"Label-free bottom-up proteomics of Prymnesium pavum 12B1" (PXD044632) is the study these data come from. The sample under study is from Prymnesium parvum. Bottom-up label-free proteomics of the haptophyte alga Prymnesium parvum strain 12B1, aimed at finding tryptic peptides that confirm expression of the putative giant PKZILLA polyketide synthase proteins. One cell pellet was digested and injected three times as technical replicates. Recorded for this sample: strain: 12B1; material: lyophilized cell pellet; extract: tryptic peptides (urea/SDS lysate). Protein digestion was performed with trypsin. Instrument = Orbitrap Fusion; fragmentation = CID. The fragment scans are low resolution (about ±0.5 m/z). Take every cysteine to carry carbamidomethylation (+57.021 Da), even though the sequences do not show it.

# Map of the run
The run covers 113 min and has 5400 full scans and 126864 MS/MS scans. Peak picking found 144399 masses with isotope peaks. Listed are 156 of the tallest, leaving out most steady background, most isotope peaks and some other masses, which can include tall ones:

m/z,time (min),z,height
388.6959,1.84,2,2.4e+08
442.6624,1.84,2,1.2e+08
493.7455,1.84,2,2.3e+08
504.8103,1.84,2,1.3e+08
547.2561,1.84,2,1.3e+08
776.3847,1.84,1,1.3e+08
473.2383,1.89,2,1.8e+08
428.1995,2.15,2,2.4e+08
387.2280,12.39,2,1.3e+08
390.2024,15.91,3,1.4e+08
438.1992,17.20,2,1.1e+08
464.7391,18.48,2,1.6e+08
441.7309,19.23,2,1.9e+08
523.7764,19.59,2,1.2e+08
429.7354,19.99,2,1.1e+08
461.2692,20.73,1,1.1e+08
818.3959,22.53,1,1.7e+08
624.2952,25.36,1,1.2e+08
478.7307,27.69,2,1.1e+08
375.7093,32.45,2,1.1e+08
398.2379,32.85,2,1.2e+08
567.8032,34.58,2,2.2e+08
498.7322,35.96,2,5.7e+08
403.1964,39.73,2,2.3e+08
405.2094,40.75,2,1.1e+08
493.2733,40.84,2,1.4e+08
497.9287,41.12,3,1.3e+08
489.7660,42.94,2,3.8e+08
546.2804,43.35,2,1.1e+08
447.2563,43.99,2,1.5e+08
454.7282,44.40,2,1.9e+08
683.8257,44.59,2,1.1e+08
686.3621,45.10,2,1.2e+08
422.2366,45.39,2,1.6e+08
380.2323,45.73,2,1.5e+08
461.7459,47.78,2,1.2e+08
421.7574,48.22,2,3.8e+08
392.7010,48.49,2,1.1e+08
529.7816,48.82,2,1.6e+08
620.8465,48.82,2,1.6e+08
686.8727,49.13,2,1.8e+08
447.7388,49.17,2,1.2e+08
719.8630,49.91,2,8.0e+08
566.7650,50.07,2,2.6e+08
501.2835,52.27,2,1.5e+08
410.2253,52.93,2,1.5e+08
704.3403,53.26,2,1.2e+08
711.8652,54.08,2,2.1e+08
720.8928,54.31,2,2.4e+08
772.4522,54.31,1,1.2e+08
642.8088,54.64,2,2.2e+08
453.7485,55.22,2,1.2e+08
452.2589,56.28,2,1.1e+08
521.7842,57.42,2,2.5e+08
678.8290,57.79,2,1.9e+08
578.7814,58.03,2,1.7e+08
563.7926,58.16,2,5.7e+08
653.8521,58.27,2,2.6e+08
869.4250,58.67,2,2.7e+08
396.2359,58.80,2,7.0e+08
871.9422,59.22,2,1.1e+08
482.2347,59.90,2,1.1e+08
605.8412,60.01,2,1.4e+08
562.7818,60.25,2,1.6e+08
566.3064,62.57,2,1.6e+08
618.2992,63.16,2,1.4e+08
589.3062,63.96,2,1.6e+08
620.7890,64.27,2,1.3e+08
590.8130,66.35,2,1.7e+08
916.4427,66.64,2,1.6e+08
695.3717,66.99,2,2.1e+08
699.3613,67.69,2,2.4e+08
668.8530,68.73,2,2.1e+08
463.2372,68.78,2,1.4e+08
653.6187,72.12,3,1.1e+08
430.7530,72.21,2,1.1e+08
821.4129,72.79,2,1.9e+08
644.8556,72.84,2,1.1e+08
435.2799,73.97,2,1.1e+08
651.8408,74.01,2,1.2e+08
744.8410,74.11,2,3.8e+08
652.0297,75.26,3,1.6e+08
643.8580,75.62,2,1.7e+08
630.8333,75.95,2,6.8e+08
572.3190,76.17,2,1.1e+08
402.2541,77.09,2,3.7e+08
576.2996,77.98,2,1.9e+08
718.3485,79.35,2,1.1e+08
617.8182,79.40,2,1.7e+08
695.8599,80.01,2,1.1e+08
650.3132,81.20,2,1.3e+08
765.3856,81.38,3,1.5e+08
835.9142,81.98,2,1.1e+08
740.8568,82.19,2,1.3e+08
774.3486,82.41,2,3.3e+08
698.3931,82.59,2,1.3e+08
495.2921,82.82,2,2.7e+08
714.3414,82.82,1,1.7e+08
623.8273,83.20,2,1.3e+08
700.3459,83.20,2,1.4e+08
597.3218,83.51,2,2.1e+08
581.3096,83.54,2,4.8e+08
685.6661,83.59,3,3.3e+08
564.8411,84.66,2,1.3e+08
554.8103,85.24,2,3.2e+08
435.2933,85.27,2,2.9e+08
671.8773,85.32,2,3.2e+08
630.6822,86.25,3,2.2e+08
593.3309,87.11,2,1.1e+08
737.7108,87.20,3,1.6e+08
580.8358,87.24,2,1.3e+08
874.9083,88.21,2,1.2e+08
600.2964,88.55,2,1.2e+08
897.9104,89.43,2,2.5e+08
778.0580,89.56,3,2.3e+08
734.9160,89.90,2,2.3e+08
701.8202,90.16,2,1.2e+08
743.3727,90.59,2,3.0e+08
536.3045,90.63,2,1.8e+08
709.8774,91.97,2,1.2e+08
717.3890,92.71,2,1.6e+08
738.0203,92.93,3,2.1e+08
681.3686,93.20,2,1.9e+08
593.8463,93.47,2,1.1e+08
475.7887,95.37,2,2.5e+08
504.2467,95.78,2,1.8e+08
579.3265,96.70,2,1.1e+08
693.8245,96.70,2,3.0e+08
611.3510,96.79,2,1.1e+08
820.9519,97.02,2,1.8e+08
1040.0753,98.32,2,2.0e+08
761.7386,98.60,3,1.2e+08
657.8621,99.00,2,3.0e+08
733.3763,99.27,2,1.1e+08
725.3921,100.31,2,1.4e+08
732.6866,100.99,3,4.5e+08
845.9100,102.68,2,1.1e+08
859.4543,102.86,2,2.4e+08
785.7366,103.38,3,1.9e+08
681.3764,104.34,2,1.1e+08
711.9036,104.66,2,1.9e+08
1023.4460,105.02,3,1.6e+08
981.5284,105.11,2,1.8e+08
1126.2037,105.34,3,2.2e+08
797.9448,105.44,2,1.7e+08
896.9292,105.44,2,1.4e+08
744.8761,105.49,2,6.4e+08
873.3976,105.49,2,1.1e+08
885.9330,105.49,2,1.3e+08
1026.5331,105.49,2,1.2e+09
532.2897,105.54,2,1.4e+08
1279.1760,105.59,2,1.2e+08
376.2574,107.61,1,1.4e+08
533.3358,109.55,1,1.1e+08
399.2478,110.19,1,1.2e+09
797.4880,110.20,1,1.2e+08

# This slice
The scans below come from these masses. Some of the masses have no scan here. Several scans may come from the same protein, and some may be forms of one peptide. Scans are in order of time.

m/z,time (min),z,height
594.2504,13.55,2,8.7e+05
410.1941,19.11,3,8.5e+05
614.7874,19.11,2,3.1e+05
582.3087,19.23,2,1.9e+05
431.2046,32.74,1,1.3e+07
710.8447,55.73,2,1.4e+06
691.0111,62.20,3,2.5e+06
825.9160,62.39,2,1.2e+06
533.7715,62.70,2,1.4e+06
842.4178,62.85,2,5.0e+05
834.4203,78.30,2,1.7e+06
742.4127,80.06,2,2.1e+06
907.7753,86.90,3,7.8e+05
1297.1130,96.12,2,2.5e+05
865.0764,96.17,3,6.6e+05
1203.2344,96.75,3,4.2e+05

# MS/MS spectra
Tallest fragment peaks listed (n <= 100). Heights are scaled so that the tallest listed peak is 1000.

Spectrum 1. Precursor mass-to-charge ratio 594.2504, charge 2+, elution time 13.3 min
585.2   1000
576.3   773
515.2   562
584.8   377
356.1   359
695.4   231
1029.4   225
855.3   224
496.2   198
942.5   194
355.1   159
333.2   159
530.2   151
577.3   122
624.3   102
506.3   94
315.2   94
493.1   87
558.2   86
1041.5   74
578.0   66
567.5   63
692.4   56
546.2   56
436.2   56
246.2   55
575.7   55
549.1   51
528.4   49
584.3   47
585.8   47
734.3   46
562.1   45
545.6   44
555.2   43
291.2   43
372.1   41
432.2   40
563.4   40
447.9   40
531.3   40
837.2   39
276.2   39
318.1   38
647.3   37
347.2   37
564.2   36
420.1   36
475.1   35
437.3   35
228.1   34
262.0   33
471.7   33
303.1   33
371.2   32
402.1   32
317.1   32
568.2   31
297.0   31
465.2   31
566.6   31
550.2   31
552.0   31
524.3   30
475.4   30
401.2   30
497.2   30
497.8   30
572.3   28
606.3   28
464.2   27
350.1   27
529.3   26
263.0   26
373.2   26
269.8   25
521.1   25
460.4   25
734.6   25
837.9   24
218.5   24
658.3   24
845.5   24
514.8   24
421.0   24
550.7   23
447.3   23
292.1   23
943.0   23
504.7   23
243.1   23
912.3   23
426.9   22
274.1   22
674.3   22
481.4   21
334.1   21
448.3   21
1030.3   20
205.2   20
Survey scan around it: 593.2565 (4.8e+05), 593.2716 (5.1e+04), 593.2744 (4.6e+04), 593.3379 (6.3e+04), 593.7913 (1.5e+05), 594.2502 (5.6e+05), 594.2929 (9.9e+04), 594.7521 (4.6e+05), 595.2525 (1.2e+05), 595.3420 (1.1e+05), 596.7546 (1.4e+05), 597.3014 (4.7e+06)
Peak identities:
585.2 precursor-H2O++
515.2 y9++
695.4 y6
1029.4 y9
855.3 b8 or y7
496.2 y4
942.5 y8
333.2 b4 or y3
624.3 y5
506.3 y9-H2O++
315.2 b4-H2O or y3-H2O
493.1 b5
1041.5 b10
692.4 b7
546.2 b6-H2O
246.2 b3
276.2 y2
228.1 b3-H2O
497.2 y4 isotope
606.3 y5-H2O
674.3 b7-H2O
1030.3 y9 isotope
Best candidate: SASSCAQYGEK
Confidence: near certain
Source protein: Calcineurin-like phosphoesterase domain-containing protein (AB1Y20_004849, A0AB34IYN6)

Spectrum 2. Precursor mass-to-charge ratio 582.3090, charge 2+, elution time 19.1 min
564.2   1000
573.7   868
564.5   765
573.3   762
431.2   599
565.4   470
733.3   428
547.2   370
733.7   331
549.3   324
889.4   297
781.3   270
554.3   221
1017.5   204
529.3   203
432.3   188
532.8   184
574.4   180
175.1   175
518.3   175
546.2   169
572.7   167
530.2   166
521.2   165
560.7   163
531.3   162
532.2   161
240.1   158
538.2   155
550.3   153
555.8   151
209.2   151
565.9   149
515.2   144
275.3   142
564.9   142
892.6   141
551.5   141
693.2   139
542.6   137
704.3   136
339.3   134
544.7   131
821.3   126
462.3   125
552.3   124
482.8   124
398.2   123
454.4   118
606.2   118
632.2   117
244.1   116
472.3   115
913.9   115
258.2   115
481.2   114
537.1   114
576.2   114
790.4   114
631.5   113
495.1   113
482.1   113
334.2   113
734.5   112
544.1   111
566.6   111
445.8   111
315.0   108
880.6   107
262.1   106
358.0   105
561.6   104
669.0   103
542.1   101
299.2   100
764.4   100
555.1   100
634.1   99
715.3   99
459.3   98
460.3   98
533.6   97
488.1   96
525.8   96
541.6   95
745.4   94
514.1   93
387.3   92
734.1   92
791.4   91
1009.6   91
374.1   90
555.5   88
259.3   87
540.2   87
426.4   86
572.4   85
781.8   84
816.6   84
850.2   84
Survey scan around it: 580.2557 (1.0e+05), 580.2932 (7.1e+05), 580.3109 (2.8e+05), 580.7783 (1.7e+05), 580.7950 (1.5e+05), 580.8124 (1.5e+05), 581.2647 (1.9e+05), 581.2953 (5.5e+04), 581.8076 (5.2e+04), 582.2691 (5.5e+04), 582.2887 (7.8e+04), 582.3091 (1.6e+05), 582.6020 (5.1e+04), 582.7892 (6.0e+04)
Peak identities:
573.7 precursor-H2O++
431.2 y4
733.3 b6
889.4 b8
1017.5 b9
432.3 y4 isotope
546.2 y5
275.3 y2
790.4 b7
715.3 b6-H2O
Best candidate: RQAYVDGVQK
Confidence: near certain
Source protein: Saposin B-type domain-containing protein (AB1Y20_001881, A0AB34J7G6)

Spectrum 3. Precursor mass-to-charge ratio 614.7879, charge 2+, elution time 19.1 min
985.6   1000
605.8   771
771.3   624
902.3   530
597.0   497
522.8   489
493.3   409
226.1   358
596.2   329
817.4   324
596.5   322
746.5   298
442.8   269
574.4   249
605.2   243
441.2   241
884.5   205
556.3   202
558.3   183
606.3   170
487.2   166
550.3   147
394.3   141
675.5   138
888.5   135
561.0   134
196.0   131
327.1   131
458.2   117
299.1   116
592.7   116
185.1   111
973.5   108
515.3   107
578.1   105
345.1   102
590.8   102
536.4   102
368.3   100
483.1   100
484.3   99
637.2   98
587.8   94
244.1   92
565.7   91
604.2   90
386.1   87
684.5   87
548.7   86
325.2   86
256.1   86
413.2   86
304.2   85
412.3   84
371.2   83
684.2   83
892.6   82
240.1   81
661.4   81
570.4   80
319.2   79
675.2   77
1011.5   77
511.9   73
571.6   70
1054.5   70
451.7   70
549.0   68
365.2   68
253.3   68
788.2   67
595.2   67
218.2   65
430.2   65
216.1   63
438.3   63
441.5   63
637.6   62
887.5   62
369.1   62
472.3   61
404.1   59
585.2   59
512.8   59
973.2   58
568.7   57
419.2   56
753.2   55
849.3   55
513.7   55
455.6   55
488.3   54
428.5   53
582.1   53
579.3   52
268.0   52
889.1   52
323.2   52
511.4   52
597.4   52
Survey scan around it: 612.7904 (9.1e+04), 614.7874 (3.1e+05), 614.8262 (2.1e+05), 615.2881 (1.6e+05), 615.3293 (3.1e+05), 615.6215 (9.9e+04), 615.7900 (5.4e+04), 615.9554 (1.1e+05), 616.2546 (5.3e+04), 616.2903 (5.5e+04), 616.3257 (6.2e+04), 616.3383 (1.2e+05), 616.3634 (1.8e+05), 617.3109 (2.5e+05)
Peak identities:
605.8 precursor-H2O++
771.3 y6
902.3 y7
522.8 y9++
441.2 y3
556.3 y4
558.3 y10++
487.2 y8++
327.1 b4
458.2 b5
299.1 a4
185.1 b2
973.5 y8
256.1 b3
304.2 y2
684.2 y5
1054.5 b10
430.2 a5
753.2 y6-H2O
Best candidate: LAAAMSQDHER
Confidence: near certain
Source protein: Ceramide glucosyltransferase (AB1Y20_020875, A0AB34JWH2)

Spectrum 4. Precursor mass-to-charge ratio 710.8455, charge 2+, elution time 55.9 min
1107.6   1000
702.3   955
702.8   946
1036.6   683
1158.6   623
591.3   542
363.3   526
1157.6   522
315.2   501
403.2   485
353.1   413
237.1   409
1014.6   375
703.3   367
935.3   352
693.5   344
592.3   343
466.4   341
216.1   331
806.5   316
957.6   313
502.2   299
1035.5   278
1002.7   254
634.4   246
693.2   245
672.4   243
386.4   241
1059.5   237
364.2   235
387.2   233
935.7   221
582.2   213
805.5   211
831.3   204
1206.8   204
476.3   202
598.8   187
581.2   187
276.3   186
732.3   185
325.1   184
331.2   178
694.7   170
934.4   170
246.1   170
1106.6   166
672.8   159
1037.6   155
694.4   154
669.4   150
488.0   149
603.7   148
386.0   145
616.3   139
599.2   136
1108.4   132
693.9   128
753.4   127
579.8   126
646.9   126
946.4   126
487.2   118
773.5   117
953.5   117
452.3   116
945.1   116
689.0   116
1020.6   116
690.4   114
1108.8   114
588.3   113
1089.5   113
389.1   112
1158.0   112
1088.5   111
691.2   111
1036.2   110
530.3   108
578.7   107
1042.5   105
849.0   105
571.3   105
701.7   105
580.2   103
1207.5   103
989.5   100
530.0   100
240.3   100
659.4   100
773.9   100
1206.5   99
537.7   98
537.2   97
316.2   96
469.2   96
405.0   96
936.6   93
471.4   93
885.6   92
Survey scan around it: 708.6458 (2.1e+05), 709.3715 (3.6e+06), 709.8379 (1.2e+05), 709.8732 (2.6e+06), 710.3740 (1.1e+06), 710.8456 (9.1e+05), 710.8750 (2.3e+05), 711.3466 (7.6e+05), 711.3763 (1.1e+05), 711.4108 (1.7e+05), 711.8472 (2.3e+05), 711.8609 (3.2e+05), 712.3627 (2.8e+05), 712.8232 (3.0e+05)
Peak identities:
591.3 y5
363.3 y3
315.2 b3
403.2 y7++
216.1 b2
1035.5 y9
386.4 b4
805.5 y7
476.3 y4
276.3 y2
934.4 y8
1106.6 y10
616.3 b6
487.2 b5
690.4 y6
1089.5 y10-NH3
1088.5 y10-H2O
469.2 b5-H2O
Best candidate: TNVATEDVDLSTR
Confidence: near certain
Source protein: Ceramide glucosyltransferase (AB1Y20_020875, A0AB34JWH2)

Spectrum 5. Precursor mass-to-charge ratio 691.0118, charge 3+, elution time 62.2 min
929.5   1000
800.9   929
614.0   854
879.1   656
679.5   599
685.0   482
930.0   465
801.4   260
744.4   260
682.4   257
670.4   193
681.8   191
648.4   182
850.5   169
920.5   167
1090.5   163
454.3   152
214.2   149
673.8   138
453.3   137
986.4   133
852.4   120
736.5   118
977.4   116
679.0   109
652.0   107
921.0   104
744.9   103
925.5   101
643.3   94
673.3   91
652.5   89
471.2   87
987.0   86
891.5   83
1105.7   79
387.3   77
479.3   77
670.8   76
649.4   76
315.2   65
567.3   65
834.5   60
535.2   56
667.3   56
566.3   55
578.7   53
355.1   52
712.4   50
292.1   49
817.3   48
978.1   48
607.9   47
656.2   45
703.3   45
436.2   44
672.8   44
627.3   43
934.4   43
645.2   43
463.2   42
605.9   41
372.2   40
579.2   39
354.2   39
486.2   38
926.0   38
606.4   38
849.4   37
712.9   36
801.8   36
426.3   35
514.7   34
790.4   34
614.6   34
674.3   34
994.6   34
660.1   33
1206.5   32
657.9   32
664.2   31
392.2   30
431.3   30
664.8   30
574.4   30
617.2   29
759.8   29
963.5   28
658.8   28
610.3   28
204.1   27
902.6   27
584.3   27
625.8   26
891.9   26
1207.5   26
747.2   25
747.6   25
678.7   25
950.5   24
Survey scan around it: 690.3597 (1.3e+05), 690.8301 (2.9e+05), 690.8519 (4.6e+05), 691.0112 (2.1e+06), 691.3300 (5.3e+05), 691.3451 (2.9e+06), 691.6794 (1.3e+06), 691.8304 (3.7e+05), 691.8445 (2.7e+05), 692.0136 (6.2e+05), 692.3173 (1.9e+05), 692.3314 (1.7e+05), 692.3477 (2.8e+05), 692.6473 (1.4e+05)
Peak identities:
929.5 y19++
800.9 y16++
879.1 y18++
685.0 precursor-H2O+++
744.4 y15++
648.4 y6
850.5 y17++
920.5 y19-H2O++
454.3 b5-NH3
214.2 b2
453.3 b5-H2O
986.4 y20++
925.5 b19-H2O++
643.3 y13++
471.2 b5
649.4 y6 isotope
315.2 b3
834.5 y8
535.2 y5
566.3 b6-H2O
712.4 b15++
372.2 b4
354.2 b4-H2O
204.1 y2
584.3 b6
Best candidate: VNTGVLTTEGAGHSVISEDGK
Confidence: near certain
Source protein: Uncharacterized protein (AB1Y20_007018, A0AB34J041)

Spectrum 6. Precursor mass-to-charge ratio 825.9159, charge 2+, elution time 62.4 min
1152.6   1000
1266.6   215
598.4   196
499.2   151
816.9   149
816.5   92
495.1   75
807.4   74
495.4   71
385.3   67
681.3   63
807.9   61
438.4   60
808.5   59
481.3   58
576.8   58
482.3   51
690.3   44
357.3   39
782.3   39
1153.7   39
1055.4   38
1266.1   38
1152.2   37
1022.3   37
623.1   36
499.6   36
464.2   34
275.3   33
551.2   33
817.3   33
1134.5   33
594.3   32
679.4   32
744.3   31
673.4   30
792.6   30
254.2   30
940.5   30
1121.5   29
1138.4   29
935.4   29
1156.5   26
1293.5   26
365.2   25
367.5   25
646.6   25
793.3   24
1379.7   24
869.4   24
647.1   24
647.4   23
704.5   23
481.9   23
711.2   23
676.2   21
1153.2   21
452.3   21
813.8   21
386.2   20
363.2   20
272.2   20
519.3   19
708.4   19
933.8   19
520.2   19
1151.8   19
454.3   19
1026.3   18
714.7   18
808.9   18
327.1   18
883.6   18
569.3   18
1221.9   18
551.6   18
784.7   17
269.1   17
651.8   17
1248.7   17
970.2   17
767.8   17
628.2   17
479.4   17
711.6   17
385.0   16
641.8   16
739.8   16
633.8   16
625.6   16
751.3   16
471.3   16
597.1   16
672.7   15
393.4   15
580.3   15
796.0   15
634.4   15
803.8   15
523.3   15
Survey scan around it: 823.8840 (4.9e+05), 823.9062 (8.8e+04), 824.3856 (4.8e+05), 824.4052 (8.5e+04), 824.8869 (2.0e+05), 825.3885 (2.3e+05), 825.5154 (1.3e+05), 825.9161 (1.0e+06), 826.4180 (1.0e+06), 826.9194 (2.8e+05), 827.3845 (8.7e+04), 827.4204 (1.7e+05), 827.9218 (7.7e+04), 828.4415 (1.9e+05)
Peak identities:
1152.6 y12
1266.6 y13
499.2 b5
816.9 precursor-H2O++
495.1 y5
385.3 b4
681.3 y7
438.4 y4
481.3 b5-H2O
576.8 y12++
690.3 y14++
357.3 a4
782.3 y8
1055.4 y11
1134.5 y12-H2O
594.3 y6
254.2 b3-H2O
940.5 y10
1138.4 b12-H2O
1156.5 b12
1379.7 y14
869.4 b9
711.2 b7
386.2 b4 isotope
Best candidate: ATVLNPDGTTSVGYAGK
Confidence: near certain
Source protein: Uncharacterized protein (AB1Y20_003127, A0AB34J9X9)

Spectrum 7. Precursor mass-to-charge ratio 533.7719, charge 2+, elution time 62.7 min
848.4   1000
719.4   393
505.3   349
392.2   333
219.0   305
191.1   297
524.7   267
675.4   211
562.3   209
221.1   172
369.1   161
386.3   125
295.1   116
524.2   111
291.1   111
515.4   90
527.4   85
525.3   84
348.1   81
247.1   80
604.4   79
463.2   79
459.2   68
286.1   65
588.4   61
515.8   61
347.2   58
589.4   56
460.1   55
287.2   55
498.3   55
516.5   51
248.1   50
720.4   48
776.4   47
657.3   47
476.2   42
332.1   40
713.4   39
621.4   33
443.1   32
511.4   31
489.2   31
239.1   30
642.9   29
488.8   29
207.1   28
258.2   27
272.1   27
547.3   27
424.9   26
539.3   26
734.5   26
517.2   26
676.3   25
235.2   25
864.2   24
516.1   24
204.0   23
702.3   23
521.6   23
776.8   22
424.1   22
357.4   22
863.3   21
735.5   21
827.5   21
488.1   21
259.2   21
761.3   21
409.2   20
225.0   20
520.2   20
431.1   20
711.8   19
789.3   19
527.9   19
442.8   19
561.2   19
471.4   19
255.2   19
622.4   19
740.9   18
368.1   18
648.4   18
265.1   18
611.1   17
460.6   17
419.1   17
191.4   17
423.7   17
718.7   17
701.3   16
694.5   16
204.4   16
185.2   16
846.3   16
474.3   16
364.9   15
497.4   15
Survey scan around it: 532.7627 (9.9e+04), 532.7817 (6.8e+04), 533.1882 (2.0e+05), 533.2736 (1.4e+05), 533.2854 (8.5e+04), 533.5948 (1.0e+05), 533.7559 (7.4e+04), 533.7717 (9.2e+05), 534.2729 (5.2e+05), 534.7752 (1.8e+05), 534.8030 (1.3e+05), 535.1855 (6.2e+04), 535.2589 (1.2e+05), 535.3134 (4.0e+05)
Peak identities:
848.4 y8
719.4 y7
505.3 y5
392.2 y4
219.0 b2
191.1 a2
524.7 precursor-H2O++
675.4 b6
562.3 b5
291.1 y3
348.1 b3
604.4 y6
463.2 b4
720.4 y7 isotope
776.4 b7
657.3 b6-H2O
676.3 b6 isotope
204.0 y2
702.3 y7-NH3
863.3 b8
Best candidate: AFEDVITSGK
Confidence: near certain
Source protein: Uncharacterized protein (AB1Y20_003127, A0AB34J9X9)

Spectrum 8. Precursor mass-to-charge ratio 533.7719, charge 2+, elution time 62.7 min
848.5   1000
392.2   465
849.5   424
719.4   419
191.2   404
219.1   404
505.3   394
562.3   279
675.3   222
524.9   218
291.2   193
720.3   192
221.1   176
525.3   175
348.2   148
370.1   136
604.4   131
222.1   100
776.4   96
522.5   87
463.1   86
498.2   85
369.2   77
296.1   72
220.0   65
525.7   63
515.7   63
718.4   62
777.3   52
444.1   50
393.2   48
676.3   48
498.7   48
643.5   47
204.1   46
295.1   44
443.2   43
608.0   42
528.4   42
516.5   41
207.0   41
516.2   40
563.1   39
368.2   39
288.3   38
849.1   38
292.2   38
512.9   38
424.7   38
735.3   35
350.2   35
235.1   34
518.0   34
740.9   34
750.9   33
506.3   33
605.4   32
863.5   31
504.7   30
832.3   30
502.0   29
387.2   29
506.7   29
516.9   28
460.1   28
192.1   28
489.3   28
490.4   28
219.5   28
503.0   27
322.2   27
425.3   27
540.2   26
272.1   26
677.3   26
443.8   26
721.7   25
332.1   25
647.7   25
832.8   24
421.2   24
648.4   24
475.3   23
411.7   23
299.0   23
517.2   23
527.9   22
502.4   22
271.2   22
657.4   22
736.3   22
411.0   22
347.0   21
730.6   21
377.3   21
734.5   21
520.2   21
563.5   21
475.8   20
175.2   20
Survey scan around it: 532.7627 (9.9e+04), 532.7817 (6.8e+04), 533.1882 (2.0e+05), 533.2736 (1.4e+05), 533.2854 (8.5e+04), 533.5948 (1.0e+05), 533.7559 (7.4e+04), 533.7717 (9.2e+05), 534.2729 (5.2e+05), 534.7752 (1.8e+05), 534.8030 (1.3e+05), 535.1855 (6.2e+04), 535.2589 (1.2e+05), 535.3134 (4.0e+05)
Same precursor as scan 7 and at about the same time. Shared peaks include that scan's b7, y2, y3, y4, y5, y6, y7 and y8.
Peak identities:
848.5 y8
392.2 y4
719.4 y7
191.2 a2
219.1 b2
505.3 y5
562.3 b5
675.3 b6
524.9 precursor-H2O++
291.2 y3
720.3 y7 isotope
348.2 b3
604.4 y6
776.4 b7
463.1 b4
498.2 y9++
777.3 b7 isotope
393.2 y4 isotope
676.3 b6 isotope
204.1 y2
563.1 b5 isotope
506.3 y5 isotope
605.4 y6 isotope
657.4 b6-H2O
Best candidate: AFEDVITSGK
Confidence: near certain
Source protein: Uncharacterized protein (AB1Y20_003127, A0AB34J9X9)

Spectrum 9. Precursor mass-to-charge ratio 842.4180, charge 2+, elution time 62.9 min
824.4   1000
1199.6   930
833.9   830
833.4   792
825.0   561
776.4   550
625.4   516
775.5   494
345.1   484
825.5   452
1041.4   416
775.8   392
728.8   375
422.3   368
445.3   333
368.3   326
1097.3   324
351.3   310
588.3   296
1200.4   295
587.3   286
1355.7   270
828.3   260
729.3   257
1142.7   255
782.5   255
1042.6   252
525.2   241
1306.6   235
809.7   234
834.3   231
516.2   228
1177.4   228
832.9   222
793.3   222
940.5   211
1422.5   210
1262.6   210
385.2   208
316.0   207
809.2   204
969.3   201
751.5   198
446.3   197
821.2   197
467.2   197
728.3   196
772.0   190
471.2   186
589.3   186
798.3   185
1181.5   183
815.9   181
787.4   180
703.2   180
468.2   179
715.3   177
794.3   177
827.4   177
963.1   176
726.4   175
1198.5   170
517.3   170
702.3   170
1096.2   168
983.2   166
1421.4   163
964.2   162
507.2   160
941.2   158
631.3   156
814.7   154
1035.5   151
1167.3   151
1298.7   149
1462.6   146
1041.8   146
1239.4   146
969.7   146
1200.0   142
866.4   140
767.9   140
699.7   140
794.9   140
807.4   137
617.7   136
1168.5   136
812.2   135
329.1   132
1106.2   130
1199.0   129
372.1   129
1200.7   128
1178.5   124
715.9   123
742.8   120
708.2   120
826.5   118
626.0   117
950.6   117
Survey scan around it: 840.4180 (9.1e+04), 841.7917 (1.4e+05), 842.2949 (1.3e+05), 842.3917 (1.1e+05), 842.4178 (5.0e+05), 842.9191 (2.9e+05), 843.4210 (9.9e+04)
Peak identities:
1199.6 y13
833.9 precursor-H2O++
625.4 b7-H2O
1041.4 y11
728.8 y16++
422.3 y4
368.3 b4-H2O
351.3 y3
1355.7 y15
1142.7 y12
782.5 y8
525.2 b6-NH3
940.5 y10
1262.6 b14
467.2 b5-H2O
827.4 b9-H2O
726.4 b8-H2O
1298.7 y14
329.1 b3
Best candidate: LNTGVGTTTGGM(ox)GVAFGK
Confidence: near certain
Source protein: Uncharacterized protein (AB1Y20_007018, A0AB34J041)

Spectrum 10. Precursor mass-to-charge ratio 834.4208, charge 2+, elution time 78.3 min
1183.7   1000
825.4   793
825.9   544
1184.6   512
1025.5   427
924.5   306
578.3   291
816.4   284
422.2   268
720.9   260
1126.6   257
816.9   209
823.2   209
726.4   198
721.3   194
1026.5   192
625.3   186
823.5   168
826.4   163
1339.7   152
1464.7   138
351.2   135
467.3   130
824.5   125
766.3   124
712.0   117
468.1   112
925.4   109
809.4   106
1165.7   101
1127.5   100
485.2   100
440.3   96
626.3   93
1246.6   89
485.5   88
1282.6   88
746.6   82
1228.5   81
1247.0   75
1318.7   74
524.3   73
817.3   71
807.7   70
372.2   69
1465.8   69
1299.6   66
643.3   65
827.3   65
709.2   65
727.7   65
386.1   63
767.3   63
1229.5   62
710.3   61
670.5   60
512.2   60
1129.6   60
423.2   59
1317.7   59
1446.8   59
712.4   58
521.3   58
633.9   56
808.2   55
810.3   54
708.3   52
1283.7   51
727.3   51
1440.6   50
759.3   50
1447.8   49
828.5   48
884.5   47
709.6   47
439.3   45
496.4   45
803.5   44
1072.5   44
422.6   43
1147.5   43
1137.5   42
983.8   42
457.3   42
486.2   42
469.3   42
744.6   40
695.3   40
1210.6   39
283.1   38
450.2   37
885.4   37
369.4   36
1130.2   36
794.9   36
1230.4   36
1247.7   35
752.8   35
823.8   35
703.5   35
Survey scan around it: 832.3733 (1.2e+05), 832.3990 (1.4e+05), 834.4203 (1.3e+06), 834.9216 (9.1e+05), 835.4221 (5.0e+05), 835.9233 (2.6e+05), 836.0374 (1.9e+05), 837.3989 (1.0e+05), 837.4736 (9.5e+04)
Compared with scan 9, the neutral mass is about 15.99 Da lighter. The peaks in common include scan 9's y3 and y4. Shifted by that mass: that scan's b14 to 1246.6, y8 to 766.3, y10 to 924.5, y11 to 1025.5, y12 to 1126.6.
Peak identities:
1183.7 y13
825.4 precursor-H2O++
1184.6 y13 isotope
1025.5 y11
924.5 y10
578.3 y6
422.2 y4
720.9 y16++
1126.6 y12
726.4 b8-H2O
1026.5 y11 isotope
625.3 b7-H2O
823.5 y9
1339.7 y15
1464.7 b16
351.2 y3
467.3 b5-H2O
766.3 y8
712.0 y16-H2O++
925.4 y10 isotope
1165.7 y13-H2O
1127.5 y12 isotope
485.2 b5
1246.6 b14
1282.6 y14
1228.5 b14-H2O
524.3 b6-H2O
1465.8 b16 isotope
1299.6 b15-H2O
643.3 b7
386.1 b4
767.3 y8 isotope
1129.6 b13-H2O
1317.7 b15
1446.8 b16-H2O
521.3 y5
1283.7 y14 isotope
1440.6 y16
884.5 b10-H2O
1072.5 b12-H2O
1147.5 b13
457.3 a5
Best candidate: LNTGVGTTTGGMGVAFGK
Confidence: near certain
Source protein: Uncharacterized protein (AB1Y20_007018, A0AB34J041)

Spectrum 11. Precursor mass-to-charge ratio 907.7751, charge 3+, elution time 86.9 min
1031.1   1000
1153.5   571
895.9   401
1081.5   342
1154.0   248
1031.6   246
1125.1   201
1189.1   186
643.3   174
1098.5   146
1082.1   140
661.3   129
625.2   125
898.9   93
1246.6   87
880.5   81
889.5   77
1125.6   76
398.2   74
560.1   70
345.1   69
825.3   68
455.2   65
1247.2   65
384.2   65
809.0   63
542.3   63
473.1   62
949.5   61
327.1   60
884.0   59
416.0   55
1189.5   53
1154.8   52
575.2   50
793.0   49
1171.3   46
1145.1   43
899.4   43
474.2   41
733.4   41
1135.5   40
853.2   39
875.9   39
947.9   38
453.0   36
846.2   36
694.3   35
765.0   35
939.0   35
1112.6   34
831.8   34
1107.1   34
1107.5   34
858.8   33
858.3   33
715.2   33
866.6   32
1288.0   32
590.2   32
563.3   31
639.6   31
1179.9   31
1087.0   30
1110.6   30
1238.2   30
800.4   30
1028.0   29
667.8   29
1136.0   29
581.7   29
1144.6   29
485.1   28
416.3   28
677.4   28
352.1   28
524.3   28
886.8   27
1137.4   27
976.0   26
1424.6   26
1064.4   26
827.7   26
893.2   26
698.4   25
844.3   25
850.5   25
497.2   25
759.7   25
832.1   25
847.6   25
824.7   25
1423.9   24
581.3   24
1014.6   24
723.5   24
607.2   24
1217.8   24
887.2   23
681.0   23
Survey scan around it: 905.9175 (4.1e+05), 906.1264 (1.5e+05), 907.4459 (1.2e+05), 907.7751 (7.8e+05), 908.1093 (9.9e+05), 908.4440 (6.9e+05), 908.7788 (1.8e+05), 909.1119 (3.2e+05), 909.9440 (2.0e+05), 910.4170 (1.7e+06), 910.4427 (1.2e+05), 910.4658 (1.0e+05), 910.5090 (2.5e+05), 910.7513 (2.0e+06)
Peak identities:
1031.1 y19++
1153.5 y22++
895.9 y16++
1081.5 y20++
1125.1 y21++
1189.1 y23++
643.3 b8-H2O
661.3 b8
1246.6 y24++
560.1 b7
345.1 b4
473.1 b6
949.5 y8
Best candidate: ASADAGSTPSSVNALNDVDTMEVTIKK
Confidence: near certain
Source protein: Eukaryotic translation initiation factor 3 subunit F (AB1Y20_007574, A0AB34IVL8)

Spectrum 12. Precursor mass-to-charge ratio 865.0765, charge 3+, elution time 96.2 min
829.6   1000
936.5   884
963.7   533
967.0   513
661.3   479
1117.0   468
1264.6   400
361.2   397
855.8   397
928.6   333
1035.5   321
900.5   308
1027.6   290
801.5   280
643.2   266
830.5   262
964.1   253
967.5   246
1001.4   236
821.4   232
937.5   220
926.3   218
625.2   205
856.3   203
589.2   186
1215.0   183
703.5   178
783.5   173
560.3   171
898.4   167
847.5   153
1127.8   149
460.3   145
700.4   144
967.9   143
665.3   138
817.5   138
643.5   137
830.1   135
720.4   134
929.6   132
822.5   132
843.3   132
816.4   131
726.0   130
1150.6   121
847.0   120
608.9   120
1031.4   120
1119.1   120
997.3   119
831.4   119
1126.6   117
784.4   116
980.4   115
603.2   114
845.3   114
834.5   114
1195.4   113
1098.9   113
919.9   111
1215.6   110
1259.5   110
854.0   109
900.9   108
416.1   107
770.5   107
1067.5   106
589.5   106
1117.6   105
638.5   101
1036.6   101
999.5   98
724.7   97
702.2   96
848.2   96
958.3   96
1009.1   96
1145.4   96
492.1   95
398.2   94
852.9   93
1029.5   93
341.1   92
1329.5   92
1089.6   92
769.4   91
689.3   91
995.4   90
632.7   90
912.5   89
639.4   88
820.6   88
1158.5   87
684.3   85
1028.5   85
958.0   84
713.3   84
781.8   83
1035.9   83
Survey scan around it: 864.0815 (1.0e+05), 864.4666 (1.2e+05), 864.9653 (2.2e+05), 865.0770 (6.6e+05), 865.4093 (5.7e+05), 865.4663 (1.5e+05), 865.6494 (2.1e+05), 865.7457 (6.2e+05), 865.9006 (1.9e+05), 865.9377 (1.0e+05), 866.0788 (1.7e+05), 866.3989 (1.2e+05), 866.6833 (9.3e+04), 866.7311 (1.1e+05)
Against scan 11, the neutral mass is about 128.10 Da lighter. Recurring here: scan 11's b7 and b8. Moved by the same mass, divided by the ion's charge: scan 11's y8 to 821.4 (y7 here), y19++ to 967.0 (y18++ here), y22++ to 1089.6 (y21++ here).
Peak identities:
829.6 b18++
936.5 y8
967.0 y18++
661.3 b8
1117.0 b23++
1264.6 y11
361.2 y3
928.6 b20-H2O++
1035.5 y9
821.4 y7
589.2 y5
560.3 b7
460.3 y4
665.3 b15++
720.4 y6
822.5 y7 isotope
1150.6 y10
608.9 b14++
1031.4 b12
845.3 b10
416.1 b5
1067.5 b22++
724.7 y13++
1145.4 b13
1329.5 b15
1089.6 y21++
781.8 y14++
Best candidate: ASADAGSTPSSVNALNDVDTMEVTIK
Confidence: near certain
Source protein: Eukaryotic translation initiation factor 3 subunit F (AB1Y20_007574, A0AB34IVL8)

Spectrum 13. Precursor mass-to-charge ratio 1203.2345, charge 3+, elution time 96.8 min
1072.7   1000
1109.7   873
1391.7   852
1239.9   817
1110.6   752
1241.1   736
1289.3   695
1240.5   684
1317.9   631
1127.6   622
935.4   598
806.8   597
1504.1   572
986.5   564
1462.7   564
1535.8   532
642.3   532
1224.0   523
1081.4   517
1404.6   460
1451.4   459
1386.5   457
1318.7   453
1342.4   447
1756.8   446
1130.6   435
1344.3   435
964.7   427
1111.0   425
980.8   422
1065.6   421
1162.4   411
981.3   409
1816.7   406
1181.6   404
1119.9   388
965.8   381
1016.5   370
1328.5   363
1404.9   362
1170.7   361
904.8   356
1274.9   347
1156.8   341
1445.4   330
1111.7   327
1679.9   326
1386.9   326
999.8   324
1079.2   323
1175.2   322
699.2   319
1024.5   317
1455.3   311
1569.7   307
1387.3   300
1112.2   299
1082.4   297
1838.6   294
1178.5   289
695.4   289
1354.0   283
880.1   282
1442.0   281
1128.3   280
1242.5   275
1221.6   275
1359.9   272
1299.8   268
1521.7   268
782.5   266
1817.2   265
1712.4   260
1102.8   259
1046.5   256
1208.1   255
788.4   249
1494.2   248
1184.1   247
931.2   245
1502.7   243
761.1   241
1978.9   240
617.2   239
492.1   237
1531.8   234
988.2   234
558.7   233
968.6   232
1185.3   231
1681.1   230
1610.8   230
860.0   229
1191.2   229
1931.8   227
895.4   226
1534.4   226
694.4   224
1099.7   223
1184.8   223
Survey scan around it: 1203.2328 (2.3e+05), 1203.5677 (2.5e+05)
Peak identities:
1016.5 b10
1328.5 b14
1569.7 b32++
1838.6 y17
695.4 y8-NH3
1128.3 b23++
761.1 y22+++
558.7 b11++
1610.8 b17-NH3
1534.4 b31++
694.4 y8-H2O
Best candidate: EGEGGEAKEEVVGGLDAAAWGELQLWVDGGGAHASR
Confidence: long shot
Source protein: Uncharacterized protein (AB1Y20_018347, A0AB34JQD2), if the peptide is right

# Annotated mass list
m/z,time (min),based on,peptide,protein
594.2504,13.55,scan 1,SASSCAQYGEK,Calcineurin-like phosphoesterase domain-containing protein (A0AB34IYN6)
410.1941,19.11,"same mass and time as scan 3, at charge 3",LAAAMSQDHER,Ceramide glucosyltransferase (A0AB34JWH2)
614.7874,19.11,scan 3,LAAAMSQDHER,Ceramide glucosyltransferase (A0AB34JWH2)
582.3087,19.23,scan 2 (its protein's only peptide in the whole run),RQAYVDGVQK,Saposin B-type domain-containing protein (A0AB34J7G6) (rests on one peptide)
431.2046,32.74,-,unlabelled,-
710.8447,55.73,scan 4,TNVATEDVDLSTR,Ceramide glucosyltransferase (A0AB34JWH2)
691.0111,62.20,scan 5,VNTGVLTTEGAGHSVISEDGK,Uncharacterized protein (A0AB34J041)
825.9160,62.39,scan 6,ATVLNPDGTTSVGYAGK,Uncharacterized protein (A0AB34J9X9)
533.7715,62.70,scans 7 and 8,AFEDVITSGK,Uncharacterized protein (A0AB34J9X9)
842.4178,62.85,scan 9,LNTGVGTTTGGM(ox)GVAFGK,Uncharacterized protein (A0AB34J041)
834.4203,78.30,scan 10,LNTGVGTTTGGMGVAFGK,Uncharacterized protein (A0AB34J041)
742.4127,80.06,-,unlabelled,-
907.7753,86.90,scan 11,ASADAGSTPSSVNALNDVDTMEVTIKK,Eukaryotic translation initiation factor 3 subunit F (A0AB34IVL8)
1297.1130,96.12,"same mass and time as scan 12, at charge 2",ASADAGSTPSSVNALNDVDTMEVTIK,Eukaryotic translation initiation factor 3 subunit F (A0AB34IVL8)
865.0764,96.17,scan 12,ASADAGSTPSSVNALNDVDTMEVTIK,Eukaryotic translation initiation factor 3 subunit F (A0AB34IVL8)
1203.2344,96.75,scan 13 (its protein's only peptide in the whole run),EGEGGEAKEEVVGGLDAAAWGELQLWVDGGGAHASR (only a guess),"Uncharacterized protein (A0AB34JQD2), if the peptide is right (rests on one peptide)"

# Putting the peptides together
- Scans 3 and 4: 2 peptides of Ceramide glucosyltransferase (AB1Y20_020875, A0AB34JWH2). These scans cover residues 93-103 and 291-303 of its 583 residues.
- Scans 5, 9 and 10: 2 peptides of Uncharacterized protein (AB1Y20_007018, A0AB34J041). These scans cover residues 176-196 and 313-330 of its 367 residues.
- Scans 6, 7 and 8: 2 peptides of Uncharacterized protein (AB1Y20_003127, A0AB34J9X9). These scans cover residues 285-294 and 483-499 of its 608 residues.
- Scans 11 and 12: 2 peptides of Eukaryotic translation initiation factor 3 subunit F (AB1Y20_007574, A0AB34IVL8). These scans cover residues 180-206 of its 291 residues.